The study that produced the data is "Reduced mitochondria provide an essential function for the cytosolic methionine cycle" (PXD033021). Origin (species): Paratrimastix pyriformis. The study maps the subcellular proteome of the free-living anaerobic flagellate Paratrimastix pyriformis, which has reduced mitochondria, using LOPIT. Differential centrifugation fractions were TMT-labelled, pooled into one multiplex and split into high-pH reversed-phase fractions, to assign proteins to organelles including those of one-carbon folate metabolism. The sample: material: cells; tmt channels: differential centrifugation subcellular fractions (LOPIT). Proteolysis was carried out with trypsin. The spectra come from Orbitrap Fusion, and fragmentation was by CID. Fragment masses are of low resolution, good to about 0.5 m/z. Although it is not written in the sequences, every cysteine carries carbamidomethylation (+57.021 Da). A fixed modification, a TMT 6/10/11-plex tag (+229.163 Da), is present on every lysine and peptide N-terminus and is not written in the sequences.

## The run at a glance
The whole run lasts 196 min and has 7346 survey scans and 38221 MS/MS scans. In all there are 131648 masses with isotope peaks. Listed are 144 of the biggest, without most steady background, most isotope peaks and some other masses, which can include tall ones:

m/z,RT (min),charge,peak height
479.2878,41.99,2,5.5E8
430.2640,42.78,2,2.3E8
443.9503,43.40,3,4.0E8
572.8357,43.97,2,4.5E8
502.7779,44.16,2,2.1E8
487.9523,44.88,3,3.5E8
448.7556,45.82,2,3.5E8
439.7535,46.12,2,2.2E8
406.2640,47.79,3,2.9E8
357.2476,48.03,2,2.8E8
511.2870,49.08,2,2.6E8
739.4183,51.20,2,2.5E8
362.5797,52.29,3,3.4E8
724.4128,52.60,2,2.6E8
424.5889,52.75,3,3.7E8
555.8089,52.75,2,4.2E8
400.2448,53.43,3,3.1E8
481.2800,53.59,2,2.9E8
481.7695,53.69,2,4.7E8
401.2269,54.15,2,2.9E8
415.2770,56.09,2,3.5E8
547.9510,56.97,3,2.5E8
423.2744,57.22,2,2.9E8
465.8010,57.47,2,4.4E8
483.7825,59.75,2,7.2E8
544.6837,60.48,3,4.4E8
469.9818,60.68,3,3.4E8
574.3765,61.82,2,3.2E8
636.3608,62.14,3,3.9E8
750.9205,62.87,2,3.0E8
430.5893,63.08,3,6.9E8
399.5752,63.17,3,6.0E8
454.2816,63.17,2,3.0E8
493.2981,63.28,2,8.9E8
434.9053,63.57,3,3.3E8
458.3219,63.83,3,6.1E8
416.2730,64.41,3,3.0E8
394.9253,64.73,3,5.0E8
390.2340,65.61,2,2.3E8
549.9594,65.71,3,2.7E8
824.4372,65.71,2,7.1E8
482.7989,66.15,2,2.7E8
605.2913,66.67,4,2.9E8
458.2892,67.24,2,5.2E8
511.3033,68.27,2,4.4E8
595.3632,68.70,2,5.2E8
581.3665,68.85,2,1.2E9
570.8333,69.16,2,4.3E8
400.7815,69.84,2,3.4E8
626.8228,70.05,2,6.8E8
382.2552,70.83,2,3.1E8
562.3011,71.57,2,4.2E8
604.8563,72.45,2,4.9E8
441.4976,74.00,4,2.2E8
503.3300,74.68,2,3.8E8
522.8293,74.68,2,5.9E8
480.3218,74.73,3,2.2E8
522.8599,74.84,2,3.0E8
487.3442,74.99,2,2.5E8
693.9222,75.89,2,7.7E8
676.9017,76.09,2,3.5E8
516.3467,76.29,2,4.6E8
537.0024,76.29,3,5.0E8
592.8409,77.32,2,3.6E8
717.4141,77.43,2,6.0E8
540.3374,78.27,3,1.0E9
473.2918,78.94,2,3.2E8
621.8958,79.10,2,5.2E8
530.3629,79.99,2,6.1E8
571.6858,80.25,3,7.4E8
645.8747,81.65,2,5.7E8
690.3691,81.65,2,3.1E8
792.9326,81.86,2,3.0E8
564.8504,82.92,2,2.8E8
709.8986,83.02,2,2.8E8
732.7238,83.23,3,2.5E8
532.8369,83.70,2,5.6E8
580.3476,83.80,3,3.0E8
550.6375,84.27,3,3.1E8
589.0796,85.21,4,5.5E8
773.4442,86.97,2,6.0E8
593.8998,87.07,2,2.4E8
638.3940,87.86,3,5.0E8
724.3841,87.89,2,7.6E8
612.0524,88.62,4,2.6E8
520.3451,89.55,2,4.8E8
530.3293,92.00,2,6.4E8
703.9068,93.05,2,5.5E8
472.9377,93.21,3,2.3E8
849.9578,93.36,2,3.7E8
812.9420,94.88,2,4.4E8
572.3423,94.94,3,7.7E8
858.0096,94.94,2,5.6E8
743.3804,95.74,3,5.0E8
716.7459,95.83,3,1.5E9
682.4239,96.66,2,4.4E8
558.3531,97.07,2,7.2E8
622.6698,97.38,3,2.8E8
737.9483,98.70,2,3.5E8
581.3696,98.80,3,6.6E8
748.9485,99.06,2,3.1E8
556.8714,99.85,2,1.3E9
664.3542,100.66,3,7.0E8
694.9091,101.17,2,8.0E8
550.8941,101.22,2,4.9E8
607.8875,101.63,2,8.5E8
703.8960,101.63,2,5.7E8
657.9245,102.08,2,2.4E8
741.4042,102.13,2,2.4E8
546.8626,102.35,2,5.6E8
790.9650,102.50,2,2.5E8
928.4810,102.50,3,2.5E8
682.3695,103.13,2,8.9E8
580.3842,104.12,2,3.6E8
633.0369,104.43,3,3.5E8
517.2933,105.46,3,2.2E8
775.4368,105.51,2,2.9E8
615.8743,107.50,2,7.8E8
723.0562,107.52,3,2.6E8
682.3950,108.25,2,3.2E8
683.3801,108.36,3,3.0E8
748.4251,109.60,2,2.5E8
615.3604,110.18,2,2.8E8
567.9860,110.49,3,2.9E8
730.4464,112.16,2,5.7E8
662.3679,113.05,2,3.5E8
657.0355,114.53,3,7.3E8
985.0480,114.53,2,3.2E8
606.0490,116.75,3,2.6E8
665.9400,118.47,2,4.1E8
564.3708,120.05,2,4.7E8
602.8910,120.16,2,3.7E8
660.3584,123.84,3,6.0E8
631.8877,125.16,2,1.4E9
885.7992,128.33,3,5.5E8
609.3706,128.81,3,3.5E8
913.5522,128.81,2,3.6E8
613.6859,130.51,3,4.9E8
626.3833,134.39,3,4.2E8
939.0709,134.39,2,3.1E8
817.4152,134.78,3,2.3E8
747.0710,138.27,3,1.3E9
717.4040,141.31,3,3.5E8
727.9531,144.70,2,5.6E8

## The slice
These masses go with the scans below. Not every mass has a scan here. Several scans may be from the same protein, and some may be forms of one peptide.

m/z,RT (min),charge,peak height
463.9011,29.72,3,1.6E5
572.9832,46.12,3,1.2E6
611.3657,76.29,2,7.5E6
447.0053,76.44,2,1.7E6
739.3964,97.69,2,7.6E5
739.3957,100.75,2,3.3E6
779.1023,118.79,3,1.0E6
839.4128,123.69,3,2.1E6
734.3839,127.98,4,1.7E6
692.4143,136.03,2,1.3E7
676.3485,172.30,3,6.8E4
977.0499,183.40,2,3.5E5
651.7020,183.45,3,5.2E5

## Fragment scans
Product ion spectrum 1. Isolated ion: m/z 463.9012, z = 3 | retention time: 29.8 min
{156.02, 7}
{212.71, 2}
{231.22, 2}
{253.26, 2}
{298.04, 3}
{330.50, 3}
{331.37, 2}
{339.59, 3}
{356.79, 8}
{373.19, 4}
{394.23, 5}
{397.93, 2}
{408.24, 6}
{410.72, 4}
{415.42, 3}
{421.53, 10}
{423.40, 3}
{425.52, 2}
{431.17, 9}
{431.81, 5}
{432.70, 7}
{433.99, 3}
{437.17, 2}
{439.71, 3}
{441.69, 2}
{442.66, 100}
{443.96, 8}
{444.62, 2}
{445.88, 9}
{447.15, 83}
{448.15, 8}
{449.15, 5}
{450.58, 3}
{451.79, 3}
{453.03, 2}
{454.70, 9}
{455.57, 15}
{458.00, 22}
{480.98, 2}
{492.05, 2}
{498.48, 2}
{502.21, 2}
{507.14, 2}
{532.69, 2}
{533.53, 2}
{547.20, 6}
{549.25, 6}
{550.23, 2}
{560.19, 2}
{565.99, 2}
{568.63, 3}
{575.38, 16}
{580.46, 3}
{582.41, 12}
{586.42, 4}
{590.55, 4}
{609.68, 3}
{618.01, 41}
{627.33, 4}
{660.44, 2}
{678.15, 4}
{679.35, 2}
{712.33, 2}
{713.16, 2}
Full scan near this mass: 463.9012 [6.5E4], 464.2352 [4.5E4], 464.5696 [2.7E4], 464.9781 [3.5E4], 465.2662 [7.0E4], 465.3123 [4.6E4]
Peptide matches: {"TLMHEGGHAAH": "almost certain, 99%"}
Source protein: Oligoendopeptidase f (PAPYR_5209, A0ABQ8UMJ6)
Assignments:
y1: 156.02
y3: 298.04
y6: 549.25
b3: 575.38
b4: 712.33
b4++: 356.79
b5++: 421.53
b9++: 582.41
b10++: 618.01
precursor-H2O+++: 458.00
y6 isotope: 550.23

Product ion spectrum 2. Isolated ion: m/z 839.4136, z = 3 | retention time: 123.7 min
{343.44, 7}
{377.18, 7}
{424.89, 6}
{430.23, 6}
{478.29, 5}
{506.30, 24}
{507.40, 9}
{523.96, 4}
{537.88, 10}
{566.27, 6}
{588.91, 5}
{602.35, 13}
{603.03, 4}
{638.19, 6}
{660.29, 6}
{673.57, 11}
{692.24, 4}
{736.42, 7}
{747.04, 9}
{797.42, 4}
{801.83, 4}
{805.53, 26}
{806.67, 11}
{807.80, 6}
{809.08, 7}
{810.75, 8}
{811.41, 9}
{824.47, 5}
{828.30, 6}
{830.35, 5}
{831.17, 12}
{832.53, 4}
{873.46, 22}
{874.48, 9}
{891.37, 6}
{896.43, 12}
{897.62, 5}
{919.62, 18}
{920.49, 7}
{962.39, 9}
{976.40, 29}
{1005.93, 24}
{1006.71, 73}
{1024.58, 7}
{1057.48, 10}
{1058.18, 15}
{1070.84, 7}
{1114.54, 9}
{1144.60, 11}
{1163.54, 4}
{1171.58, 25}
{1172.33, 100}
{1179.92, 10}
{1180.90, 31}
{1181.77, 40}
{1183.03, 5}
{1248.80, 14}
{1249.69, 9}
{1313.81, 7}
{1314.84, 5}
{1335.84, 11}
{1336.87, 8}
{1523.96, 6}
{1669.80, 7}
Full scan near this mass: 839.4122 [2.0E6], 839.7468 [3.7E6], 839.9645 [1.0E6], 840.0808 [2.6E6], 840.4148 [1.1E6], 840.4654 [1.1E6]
Peptide matches: unassigned

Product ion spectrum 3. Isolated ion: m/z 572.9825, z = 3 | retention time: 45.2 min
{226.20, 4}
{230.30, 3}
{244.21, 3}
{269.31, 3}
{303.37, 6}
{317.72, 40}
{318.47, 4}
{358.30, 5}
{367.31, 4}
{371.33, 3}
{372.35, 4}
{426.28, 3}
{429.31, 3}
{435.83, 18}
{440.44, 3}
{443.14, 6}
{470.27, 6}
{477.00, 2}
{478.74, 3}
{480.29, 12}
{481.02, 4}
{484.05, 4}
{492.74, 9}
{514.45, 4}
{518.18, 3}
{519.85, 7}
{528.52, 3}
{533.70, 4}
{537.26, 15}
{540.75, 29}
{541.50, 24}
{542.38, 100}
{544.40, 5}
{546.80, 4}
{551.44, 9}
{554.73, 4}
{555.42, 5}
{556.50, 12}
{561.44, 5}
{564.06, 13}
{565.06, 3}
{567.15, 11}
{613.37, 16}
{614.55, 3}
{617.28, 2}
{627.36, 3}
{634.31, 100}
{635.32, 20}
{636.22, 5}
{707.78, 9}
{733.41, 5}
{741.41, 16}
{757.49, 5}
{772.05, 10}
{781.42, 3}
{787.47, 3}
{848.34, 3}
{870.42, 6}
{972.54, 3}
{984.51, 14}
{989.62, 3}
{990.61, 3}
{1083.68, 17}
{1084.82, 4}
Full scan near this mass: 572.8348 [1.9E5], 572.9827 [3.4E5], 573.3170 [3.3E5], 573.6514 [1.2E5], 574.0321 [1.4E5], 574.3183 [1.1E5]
Peptide matches: {"QALAQENVPPHQR": "almost certain, 99%"}
Source protein: Oligoendopeptidase f (PAPYR_5209, A0ABQ8UMJ6)
Assignments:
y4: 537.26
y5: 634.31
y5++: 317.72
y6: 733.41
y6++: 367.31
b1: 358.30
b2: 429.31
b4: 613.37
b5: 741.41
b6: 870.42
b6++: 435.83
b7: 984.51
b7++: 492.74
b8: 1083.68
b11++: 707.78
b12++: 772.05
y5-NH3: 617.28
b3 or b8++: 542.38
precursor-H2O+++: 567.15
b4 isotope: 614.55
y5 isotope: 635.32
b8 isotope: 1084.82

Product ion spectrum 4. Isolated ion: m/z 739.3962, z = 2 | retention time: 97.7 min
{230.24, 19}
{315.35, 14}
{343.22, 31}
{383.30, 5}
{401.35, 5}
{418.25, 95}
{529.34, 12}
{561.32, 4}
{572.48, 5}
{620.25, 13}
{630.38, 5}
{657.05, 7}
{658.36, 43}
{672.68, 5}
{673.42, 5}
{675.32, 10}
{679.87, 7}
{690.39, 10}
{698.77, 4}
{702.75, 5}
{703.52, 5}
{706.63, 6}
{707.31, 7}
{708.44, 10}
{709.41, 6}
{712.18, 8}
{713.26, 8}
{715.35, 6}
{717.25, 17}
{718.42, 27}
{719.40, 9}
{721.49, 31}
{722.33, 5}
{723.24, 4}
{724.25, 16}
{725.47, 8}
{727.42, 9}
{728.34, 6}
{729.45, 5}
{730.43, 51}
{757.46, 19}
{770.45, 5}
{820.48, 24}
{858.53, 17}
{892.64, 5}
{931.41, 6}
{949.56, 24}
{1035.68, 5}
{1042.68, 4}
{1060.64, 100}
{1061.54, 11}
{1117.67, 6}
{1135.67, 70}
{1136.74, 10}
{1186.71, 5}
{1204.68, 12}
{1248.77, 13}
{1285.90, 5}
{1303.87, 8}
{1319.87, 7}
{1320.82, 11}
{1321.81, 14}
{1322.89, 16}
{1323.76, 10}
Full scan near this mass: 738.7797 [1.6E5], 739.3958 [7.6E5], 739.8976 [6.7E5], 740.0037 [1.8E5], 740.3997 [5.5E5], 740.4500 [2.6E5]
Peptide matches: {"IWEVTSN(deam)GSVR": "almost certain, 99%"}
Source protein: WD40 repeat protein (PAPYR_5930, A0ABQ8UIX0)
Assignments:
y4: 418.25
y6: 620.25
y7: 721.49
y8: 820.48
y9: 949.56
y10: 1135.67
b1: 343.22
b2: 529.34
b3: 658.36
b4: 757.46
b5: 858.53
b7: 1060.64
b8: 1117.67
b9: 1204.68
y9-H2O: 931.41
b7-H2O: 1042.68
b9-H2O: 1186.71
a1: 315.35
a3: 630.38
precursor-H2O++: 730.43
y7 isotope: 722.33
b7 isotope: 1061.54
y10 isotope: 1136.74

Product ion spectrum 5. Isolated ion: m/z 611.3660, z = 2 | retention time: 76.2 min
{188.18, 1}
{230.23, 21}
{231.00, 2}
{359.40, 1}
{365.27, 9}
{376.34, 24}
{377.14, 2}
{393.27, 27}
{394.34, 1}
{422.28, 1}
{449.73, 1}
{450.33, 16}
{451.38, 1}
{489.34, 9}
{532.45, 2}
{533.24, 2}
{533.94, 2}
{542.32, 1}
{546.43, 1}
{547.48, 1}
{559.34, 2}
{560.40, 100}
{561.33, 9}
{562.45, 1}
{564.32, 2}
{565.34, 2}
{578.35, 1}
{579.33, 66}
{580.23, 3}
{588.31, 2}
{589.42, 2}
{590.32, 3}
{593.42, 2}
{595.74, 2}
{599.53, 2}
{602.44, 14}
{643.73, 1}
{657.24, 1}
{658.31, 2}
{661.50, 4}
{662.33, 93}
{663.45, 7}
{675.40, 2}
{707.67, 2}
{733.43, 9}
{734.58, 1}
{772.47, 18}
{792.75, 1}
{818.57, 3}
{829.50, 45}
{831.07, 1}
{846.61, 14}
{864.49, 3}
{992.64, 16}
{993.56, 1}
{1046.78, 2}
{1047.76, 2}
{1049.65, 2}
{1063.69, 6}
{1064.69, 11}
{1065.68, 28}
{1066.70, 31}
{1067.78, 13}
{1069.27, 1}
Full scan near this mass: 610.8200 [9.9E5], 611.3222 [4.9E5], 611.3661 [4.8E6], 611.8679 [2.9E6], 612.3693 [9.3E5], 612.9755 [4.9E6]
Peptide matches: {"YGPDALK": "almost certain, 99%"}
Source protein: Oligoendopeptidase f (PAPYR_5209, A0ABQ8UMJ6)
Assignments:
y1: 376.34
y2: 489.34
y3: 560.40
y4: 675.40
y5: 772.47
y6: 829.50
b1: 393.27
b2: 450.33
b4: 662.33
b5: 733.43
b6: 846.61
a1: 365.27
a6: 818.57
precursor-H2O++: 602.44
b1 isotope: 394.34
b2 isotope: 451.38
y3 isotope: 561.33
b4 isotope: 663.45
b5 isotope: 734.58

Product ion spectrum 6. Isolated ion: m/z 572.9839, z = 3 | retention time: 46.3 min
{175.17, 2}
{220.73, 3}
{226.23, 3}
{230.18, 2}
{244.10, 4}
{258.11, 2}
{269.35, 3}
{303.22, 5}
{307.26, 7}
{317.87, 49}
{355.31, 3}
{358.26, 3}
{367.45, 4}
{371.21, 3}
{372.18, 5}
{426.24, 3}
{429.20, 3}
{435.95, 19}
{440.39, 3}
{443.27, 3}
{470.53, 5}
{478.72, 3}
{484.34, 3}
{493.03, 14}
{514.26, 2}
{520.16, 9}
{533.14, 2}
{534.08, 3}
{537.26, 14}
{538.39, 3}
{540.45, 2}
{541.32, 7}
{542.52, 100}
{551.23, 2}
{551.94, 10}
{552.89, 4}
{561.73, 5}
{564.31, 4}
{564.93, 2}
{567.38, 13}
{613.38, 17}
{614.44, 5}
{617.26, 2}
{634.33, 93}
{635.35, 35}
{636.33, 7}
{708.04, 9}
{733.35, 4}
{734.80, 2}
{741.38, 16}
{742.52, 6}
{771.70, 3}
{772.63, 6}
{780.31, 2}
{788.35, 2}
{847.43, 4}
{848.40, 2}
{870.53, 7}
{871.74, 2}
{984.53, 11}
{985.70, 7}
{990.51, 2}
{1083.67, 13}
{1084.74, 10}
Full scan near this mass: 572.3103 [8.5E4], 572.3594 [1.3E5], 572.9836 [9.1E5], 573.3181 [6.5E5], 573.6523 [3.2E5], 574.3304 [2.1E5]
Same precursor as scan 3. Recurring here: that scan's b7++, b8, b11++, y4, y5, y5++, y6 and y6++.
Peptide matches: {"QALAQENVPPHQR": "almost certain, 99%"}
Source protein: Oligoendopeptidase f (PAPYR_5209, A0ABQ8UMJ6)
Assignments:
y1: 175.17
y2: 303.22
y4: 537.26
y5: 634.33
y5++: 317.87
y6: 733.35
y6++: 367.45
y7: 847.43
b1: 358.26
b2: 429.20
b4: 613.38
b5: 741.38
b6: 870.53
b6++: 435.95
b7: 984.53
b7++: 493.03
b8: 1083.67
b8++: 542.52
b11++: 708.04
a3: 514.26
precursor-H2O+++: 567.38
y4 isotope: 538.39
b4 isotope: 614.44
y5 isotope: 635.35
b5 isotope: 742.52
y7 isotope: 848.40
b7 isotope: 985.70
b8 isotope: 1084.74

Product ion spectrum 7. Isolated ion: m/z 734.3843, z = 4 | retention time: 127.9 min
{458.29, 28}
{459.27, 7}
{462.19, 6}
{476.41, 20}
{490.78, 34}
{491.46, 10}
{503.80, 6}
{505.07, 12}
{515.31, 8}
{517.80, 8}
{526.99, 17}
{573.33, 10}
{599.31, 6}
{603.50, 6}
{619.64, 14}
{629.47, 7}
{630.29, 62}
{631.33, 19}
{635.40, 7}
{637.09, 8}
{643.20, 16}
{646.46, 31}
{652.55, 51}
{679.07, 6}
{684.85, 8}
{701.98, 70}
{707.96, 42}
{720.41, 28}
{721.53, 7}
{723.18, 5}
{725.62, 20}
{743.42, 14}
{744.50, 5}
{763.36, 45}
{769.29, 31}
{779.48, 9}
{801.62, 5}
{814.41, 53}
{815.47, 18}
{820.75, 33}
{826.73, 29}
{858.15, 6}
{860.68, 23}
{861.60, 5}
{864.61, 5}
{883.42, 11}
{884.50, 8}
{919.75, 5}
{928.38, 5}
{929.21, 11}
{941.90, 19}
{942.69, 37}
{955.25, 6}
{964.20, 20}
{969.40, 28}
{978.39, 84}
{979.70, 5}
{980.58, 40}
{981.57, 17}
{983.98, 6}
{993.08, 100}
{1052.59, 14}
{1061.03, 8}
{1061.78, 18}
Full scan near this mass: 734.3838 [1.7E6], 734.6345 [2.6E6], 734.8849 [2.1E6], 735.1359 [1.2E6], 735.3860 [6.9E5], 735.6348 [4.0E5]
Peptide matches: {"VGEDLAHTYWRPGSGVPYFDLVAR": "almost certain, 99%"}
Source protein: Oligoendopeptidase f (PAPYR_5209, A0ABQ8UMJ6)
Assignments:
y4: 458.29
y5: 573.33
y6: 720.41
y7: 883.42
y8: 980.58
y8++: 490.78
y15++: 860.68
y16++: 941.90
y18++: 1061.03
y18+++: 707.96
y20+++: 769.29
b3: 515.31
b4: 630.29
b5: 743.42
b6: 814.41
b7++: 476.41
b8: 1052.59
b8++: 526.99
b11++: 779.48
b15++: 928.38
b15+++: 619.64
b16++: 978.39
b16+++: 652.55
b17+++: 684.85
b20+++: 826.73
y4 isotope: 459.27
b4 isotope: 631.33
y6 isotope: 721.53
b5 isotope: 744.50
b6 isotope: 815.47
y7 isotope: 884.50
y8 isotope: 981.57

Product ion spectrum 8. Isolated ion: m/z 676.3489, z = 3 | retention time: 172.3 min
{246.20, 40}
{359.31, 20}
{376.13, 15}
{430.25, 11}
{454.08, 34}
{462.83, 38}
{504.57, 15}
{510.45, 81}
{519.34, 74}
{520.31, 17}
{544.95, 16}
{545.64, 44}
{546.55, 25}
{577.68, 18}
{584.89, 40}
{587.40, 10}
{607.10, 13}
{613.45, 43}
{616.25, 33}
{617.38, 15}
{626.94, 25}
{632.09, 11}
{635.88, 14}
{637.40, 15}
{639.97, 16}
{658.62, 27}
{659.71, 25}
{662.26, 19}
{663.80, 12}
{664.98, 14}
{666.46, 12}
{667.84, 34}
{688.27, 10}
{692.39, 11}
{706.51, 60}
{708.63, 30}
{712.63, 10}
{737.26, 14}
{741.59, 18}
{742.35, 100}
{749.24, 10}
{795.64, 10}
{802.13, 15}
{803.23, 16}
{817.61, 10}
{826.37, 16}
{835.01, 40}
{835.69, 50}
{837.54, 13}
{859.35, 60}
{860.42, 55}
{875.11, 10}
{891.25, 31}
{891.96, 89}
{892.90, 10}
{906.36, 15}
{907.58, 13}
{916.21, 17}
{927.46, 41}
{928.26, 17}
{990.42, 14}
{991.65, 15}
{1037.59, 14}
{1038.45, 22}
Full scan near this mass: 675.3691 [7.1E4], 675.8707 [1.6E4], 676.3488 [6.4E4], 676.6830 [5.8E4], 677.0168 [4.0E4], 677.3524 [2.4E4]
Peptide matches: {"SMFIESLMGDAAWLAR": "almost certain, 99%"}
Source protein: Oligoendopeptidase f (PAPYR_5209, A0ABQ8UMJ6)
Assignments:
y2: 246.20
y3: 359.31
y4: 545.64
y5: 616.25
y8: 859.35
y9: 990.42
b5: 837.54
b7: 1037.59
b8++: 584.89
b9++: 613.45
b11++: 706.51
b12++: 742.35
b13++: 835.01
b14++: 891.25
b15++: 927.46
y8++ or b2-H2O: 430.25
y5 isotope: 617.38

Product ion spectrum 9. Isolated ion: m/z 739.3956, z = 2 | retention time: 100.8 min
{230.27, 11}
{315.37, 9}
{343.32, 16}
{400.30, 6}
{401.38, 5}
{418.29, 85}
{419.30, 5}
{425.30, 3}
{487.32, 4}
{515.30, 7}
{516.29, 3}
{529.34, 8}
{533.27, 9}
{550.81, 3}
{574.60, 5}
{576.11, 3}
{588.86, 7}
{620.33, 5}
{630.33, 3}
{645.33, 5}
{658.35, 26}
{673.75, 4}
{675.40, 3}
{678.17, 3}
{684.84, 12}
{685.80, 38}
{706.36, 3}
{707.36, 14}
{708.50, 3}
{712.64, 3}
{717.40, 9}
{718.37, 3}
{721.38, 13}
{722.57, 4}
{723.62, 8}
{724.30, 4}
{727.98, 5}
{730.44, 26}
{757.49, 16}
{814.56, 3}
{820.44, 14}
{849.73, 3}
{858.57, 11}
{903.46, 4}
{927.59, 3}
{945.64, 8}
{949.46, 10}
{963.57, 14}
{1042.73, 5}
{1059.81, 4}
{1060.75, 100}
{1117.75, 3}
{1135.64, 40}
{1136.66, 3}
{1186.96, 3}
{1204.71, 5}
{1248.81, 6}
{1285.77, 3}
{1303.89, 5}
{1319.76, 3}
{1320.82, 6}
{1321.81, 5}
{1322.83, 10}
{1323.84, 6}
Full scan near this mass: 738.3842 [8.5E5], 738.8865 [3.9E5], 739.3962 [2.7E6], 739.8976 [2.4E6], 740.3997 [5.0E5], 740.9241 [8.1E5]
Same precursor as scan 4, but 3 min later. Shared peaks include that scan's b7, b9, y4, y6, y7, y8, y9 and y10.
Peptide matches: {"IWEVTSN(deam)GSVR": "almost certain, 99%"}
Source protein: WD40 repeat protein (PAPYR_5930, A0ABQ8UIX0)
Assignments:
y4: 418.29
y5: 533.27
y6: 620.33
y7: 721.38
y8: 820.44
y9: 949.46
y10: 1135.64
b1: 343.32
b2: 529.34
b3: 658.35
b4: 757.49
b5: 858.57
b6: 945.64
b7: 1060.75
b9: 1204.71
y4-H2O: 400.30
y5-H2O: 515.30
b6-H2O: 927.59
b7-H2O: 1042.73
b10-H2O: 1285.77
a1: 315.37
a3: 630.33
precursor-H2O++: 730.44
y4 isotope: 419.30
y7 isotope: 722.57
y10 isotope: 1136.66

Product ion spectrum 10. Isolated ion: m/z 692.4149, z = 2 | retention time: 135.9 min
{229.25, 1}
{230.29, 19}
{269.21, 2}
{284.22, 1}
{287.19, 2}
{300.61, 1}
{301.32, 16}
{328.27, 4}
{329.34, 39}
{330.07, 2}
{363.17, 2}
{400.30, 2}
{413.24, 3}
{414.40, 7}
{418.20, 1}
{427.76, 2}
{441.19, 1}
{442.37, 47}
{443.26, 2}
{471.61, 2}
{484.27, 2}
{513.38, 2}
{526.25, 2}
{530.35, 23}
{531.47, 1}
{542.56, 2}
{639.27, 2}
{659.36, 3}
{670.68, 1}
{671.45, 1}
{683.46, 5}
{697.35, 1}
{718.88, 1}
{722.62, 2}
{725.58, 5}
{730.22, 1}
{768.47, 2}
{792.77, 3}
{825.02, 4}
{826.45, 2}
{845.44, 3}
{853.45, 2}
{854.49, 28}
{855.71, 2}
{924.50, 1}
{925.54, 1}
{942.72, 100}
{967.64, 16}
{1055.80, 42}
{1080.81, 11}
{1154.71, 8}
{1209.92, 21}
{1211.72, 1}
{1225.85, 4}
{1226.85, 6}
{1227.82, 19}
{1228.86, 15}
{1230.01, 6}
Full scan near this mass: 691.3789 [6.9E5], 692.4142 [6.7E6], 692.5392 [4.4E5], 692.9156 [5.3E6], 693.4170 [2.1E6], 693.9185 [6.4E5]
Peptide matches: {"VIPWELIER": "almost certain, 99%"}
Source protein: Oligoendopeptidase f (PAPYR_5209, A0ABQ8UMJ6)
Assignments:
y4: 530.35
y5: 659.36
y6: 845.44
y7: 942.72
y8: 1055.80
b1: 329.34
b2: 442.37
b4: 725.58
b5: 854.49
b6: 967.64
b7: 1080.81
b8: 1209.92
a1: 301.32
a2: 414.40
a5: 826.45
precursor-H2O++: 683.46
b2 isotope: 443.26
y4 isotope: 531.47

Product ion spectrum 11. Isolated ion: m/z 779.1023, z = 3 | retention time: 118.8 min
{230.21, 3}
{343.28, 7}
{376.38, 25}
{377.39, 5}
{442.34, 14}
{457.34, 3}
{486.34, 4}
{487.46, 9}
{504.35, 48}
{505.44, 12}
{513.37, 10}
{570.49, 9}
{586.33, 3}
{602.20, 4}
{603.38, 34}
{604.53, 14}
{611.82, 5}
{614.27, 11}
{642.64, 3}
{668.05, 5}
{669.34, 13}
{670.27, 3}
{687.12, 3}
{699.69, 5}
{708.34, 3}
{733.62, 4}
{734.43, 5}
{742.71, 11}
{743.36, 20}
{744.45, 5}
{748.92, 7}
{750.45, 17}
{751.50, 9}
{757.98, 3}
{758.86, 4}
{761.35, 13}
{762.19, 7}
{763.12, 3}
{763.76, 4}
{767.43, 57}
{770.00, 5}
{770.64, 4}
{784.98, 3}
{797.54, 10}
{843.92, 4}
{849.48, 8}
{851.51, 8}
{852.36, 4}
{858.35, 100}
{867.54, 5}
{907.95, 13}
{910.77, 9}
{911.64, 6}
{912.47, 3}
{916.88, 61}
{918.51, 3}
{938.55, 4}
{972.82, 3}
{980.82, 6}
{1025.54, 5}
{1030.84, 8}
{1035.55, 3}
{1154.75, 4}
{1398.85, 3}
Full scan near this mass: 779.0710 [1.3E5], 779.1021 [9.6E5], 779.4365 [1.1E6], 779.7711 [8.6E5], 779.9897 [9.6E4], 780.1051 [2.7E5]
Peptide matches: {"VQIVQLDEENSTFVQK": "almost certain, 99%"}
Source protein: WD40 repeat protein (PAPYR_5930, A0ABQ8UIX0)
Assignments:
y1: 376.38
y2: 504.35
y3: 603.38
y4: 750.45
y5: 851.51
y6: 938.55
y11++: 770.00
b2: 457.34
b3: 570.49
b4: 669.34
b5: 797.54
b6: 910.77
b7: 1025.54
b7++: 513.37
b8: 1154.75
b11++: 743.36
b14++: 916.88
y2-H2O: 486.34
y7-NH3: 1035.55
b13-H2O++: 858.35
y11-NH3++ or y11-H2O++: 761.35
b14-H2O++ or b14-NH3++: 907.95
y1 isotope: 377.39
y2 isotope: 505.44
y3 isotope: 604.53
b4 isotope: 670.27
y4 isotope: 751.50
y5 isotope: 852.36
b6 isotope: 911.64

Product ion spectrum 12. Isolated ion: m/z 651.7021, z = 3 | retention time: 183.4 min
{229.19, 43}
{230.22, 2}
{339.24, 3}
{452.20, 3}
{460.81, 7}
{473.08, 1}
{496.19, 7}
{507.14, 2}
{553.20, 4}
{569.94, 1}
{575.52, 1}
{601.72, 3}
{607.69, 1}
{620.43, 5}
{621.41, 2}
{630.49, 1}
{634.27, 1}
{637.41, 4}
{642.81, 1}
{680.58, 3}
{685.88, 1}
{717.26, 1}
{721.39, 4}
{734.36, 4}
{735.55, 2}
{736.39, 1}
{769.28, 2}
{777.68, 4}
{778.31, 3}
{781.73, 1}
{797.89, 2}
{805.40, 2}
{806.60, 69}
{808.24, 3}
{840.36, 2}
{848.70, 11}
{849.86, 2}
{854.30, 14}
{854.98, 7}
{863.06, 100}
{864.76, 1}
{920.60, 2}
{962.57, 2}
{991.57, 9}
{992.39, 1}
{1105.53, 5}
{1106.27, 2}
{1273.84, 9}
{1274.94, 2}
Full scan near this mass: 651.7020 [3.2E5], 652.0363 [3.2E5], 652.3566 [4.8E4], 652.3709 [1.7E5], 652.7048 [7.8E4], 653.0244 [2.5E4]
Peptide matches: {"DYDLALANPAPALGLPL": "highly likely, 90%"}
Source protein: Oligoendopeptidase f (PAPYR_5209, A0ABQ8UMJ6)
Assignments:
y2: 229.19
y7: 680.58
y9: 848.70
y10: 962.57
b6: 920.60
b7: 991.57
b8: 1105.53
b8++: 553.20
b9++: 601.72
b10: 1273.84
b10++: 637.41
b12++: 721.39
b14++: 806.60
b15++: 863.06
b15-H2O++: 854.30
y9 isotope: 849.86
b7 isotope: 992.39
b10 isotope: 1274.94

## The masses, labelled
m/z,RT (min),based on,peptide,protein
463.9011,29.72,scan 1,TLMHEGGHAAH,Oligoendopeptidase f (A0ABQ8UMJ6)
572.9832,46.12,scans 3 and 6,QALAQENVPPHQR,Oligoendopeptidase f (A0ABQ8UMJ6)
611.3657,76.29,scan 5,YGPDALK,Oligoendopeptidase f (A0ABQ8UMJ6)
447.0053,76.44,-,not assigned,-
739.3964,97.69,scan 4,IWEVTSN(deam)GSVR,WD40 repeat protein (A0ABQ8UIX0)
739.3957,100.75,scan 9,IWEVTSN(deam)GSVR,WD40 repeat protein (A0ABQ8UIX0)
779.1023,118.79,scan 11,VQIVQLDEENSTFVQK,WD40 repeat protein (A0ABQ8UIX0)
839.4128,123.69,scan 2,not assigned,-
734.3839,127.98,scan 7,VGEDLAHTYWRPGSGVPYFDLVAR,Oligoendopeptidase f (A0ABQ8UMJ6)
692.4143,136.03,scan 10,VIPWELIER,Oligoendopeptidase f (A0ABQ8UMJ6)
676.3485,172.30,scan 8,SMFIESLMGDAAWLAR,Oligoendopeptidase f (A0ABQ8UMJ6)
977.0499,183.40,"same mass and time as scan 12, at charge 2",DYDLALANPAPALGLPL,Oligoendopeptidase f (A0ABQ8UMJ6)
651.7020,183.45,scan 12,DYDLALANPAPALGLPL,Oligoendopeptidase f (A0ABQ8UMJ6)

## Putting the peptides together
- Scans 1, 3, 5, 6, 7, 8, 10 and 12: 7 peptides of Oligoendopeptidase f (PAPYR_5209, A0ABQ8UMJ6). These scans cover residues 65-77, 232-238, 339-349, 464-479, 488-496, 600-623 and 652-668 of its 716 residues.
- Scans 4, 9 and 11: 2 peptides of WD40 repeat protein (PAPYR_5930, A0ABQ8UIX0). These scans cover residues 117-132 and 167-177 of its 399 residues.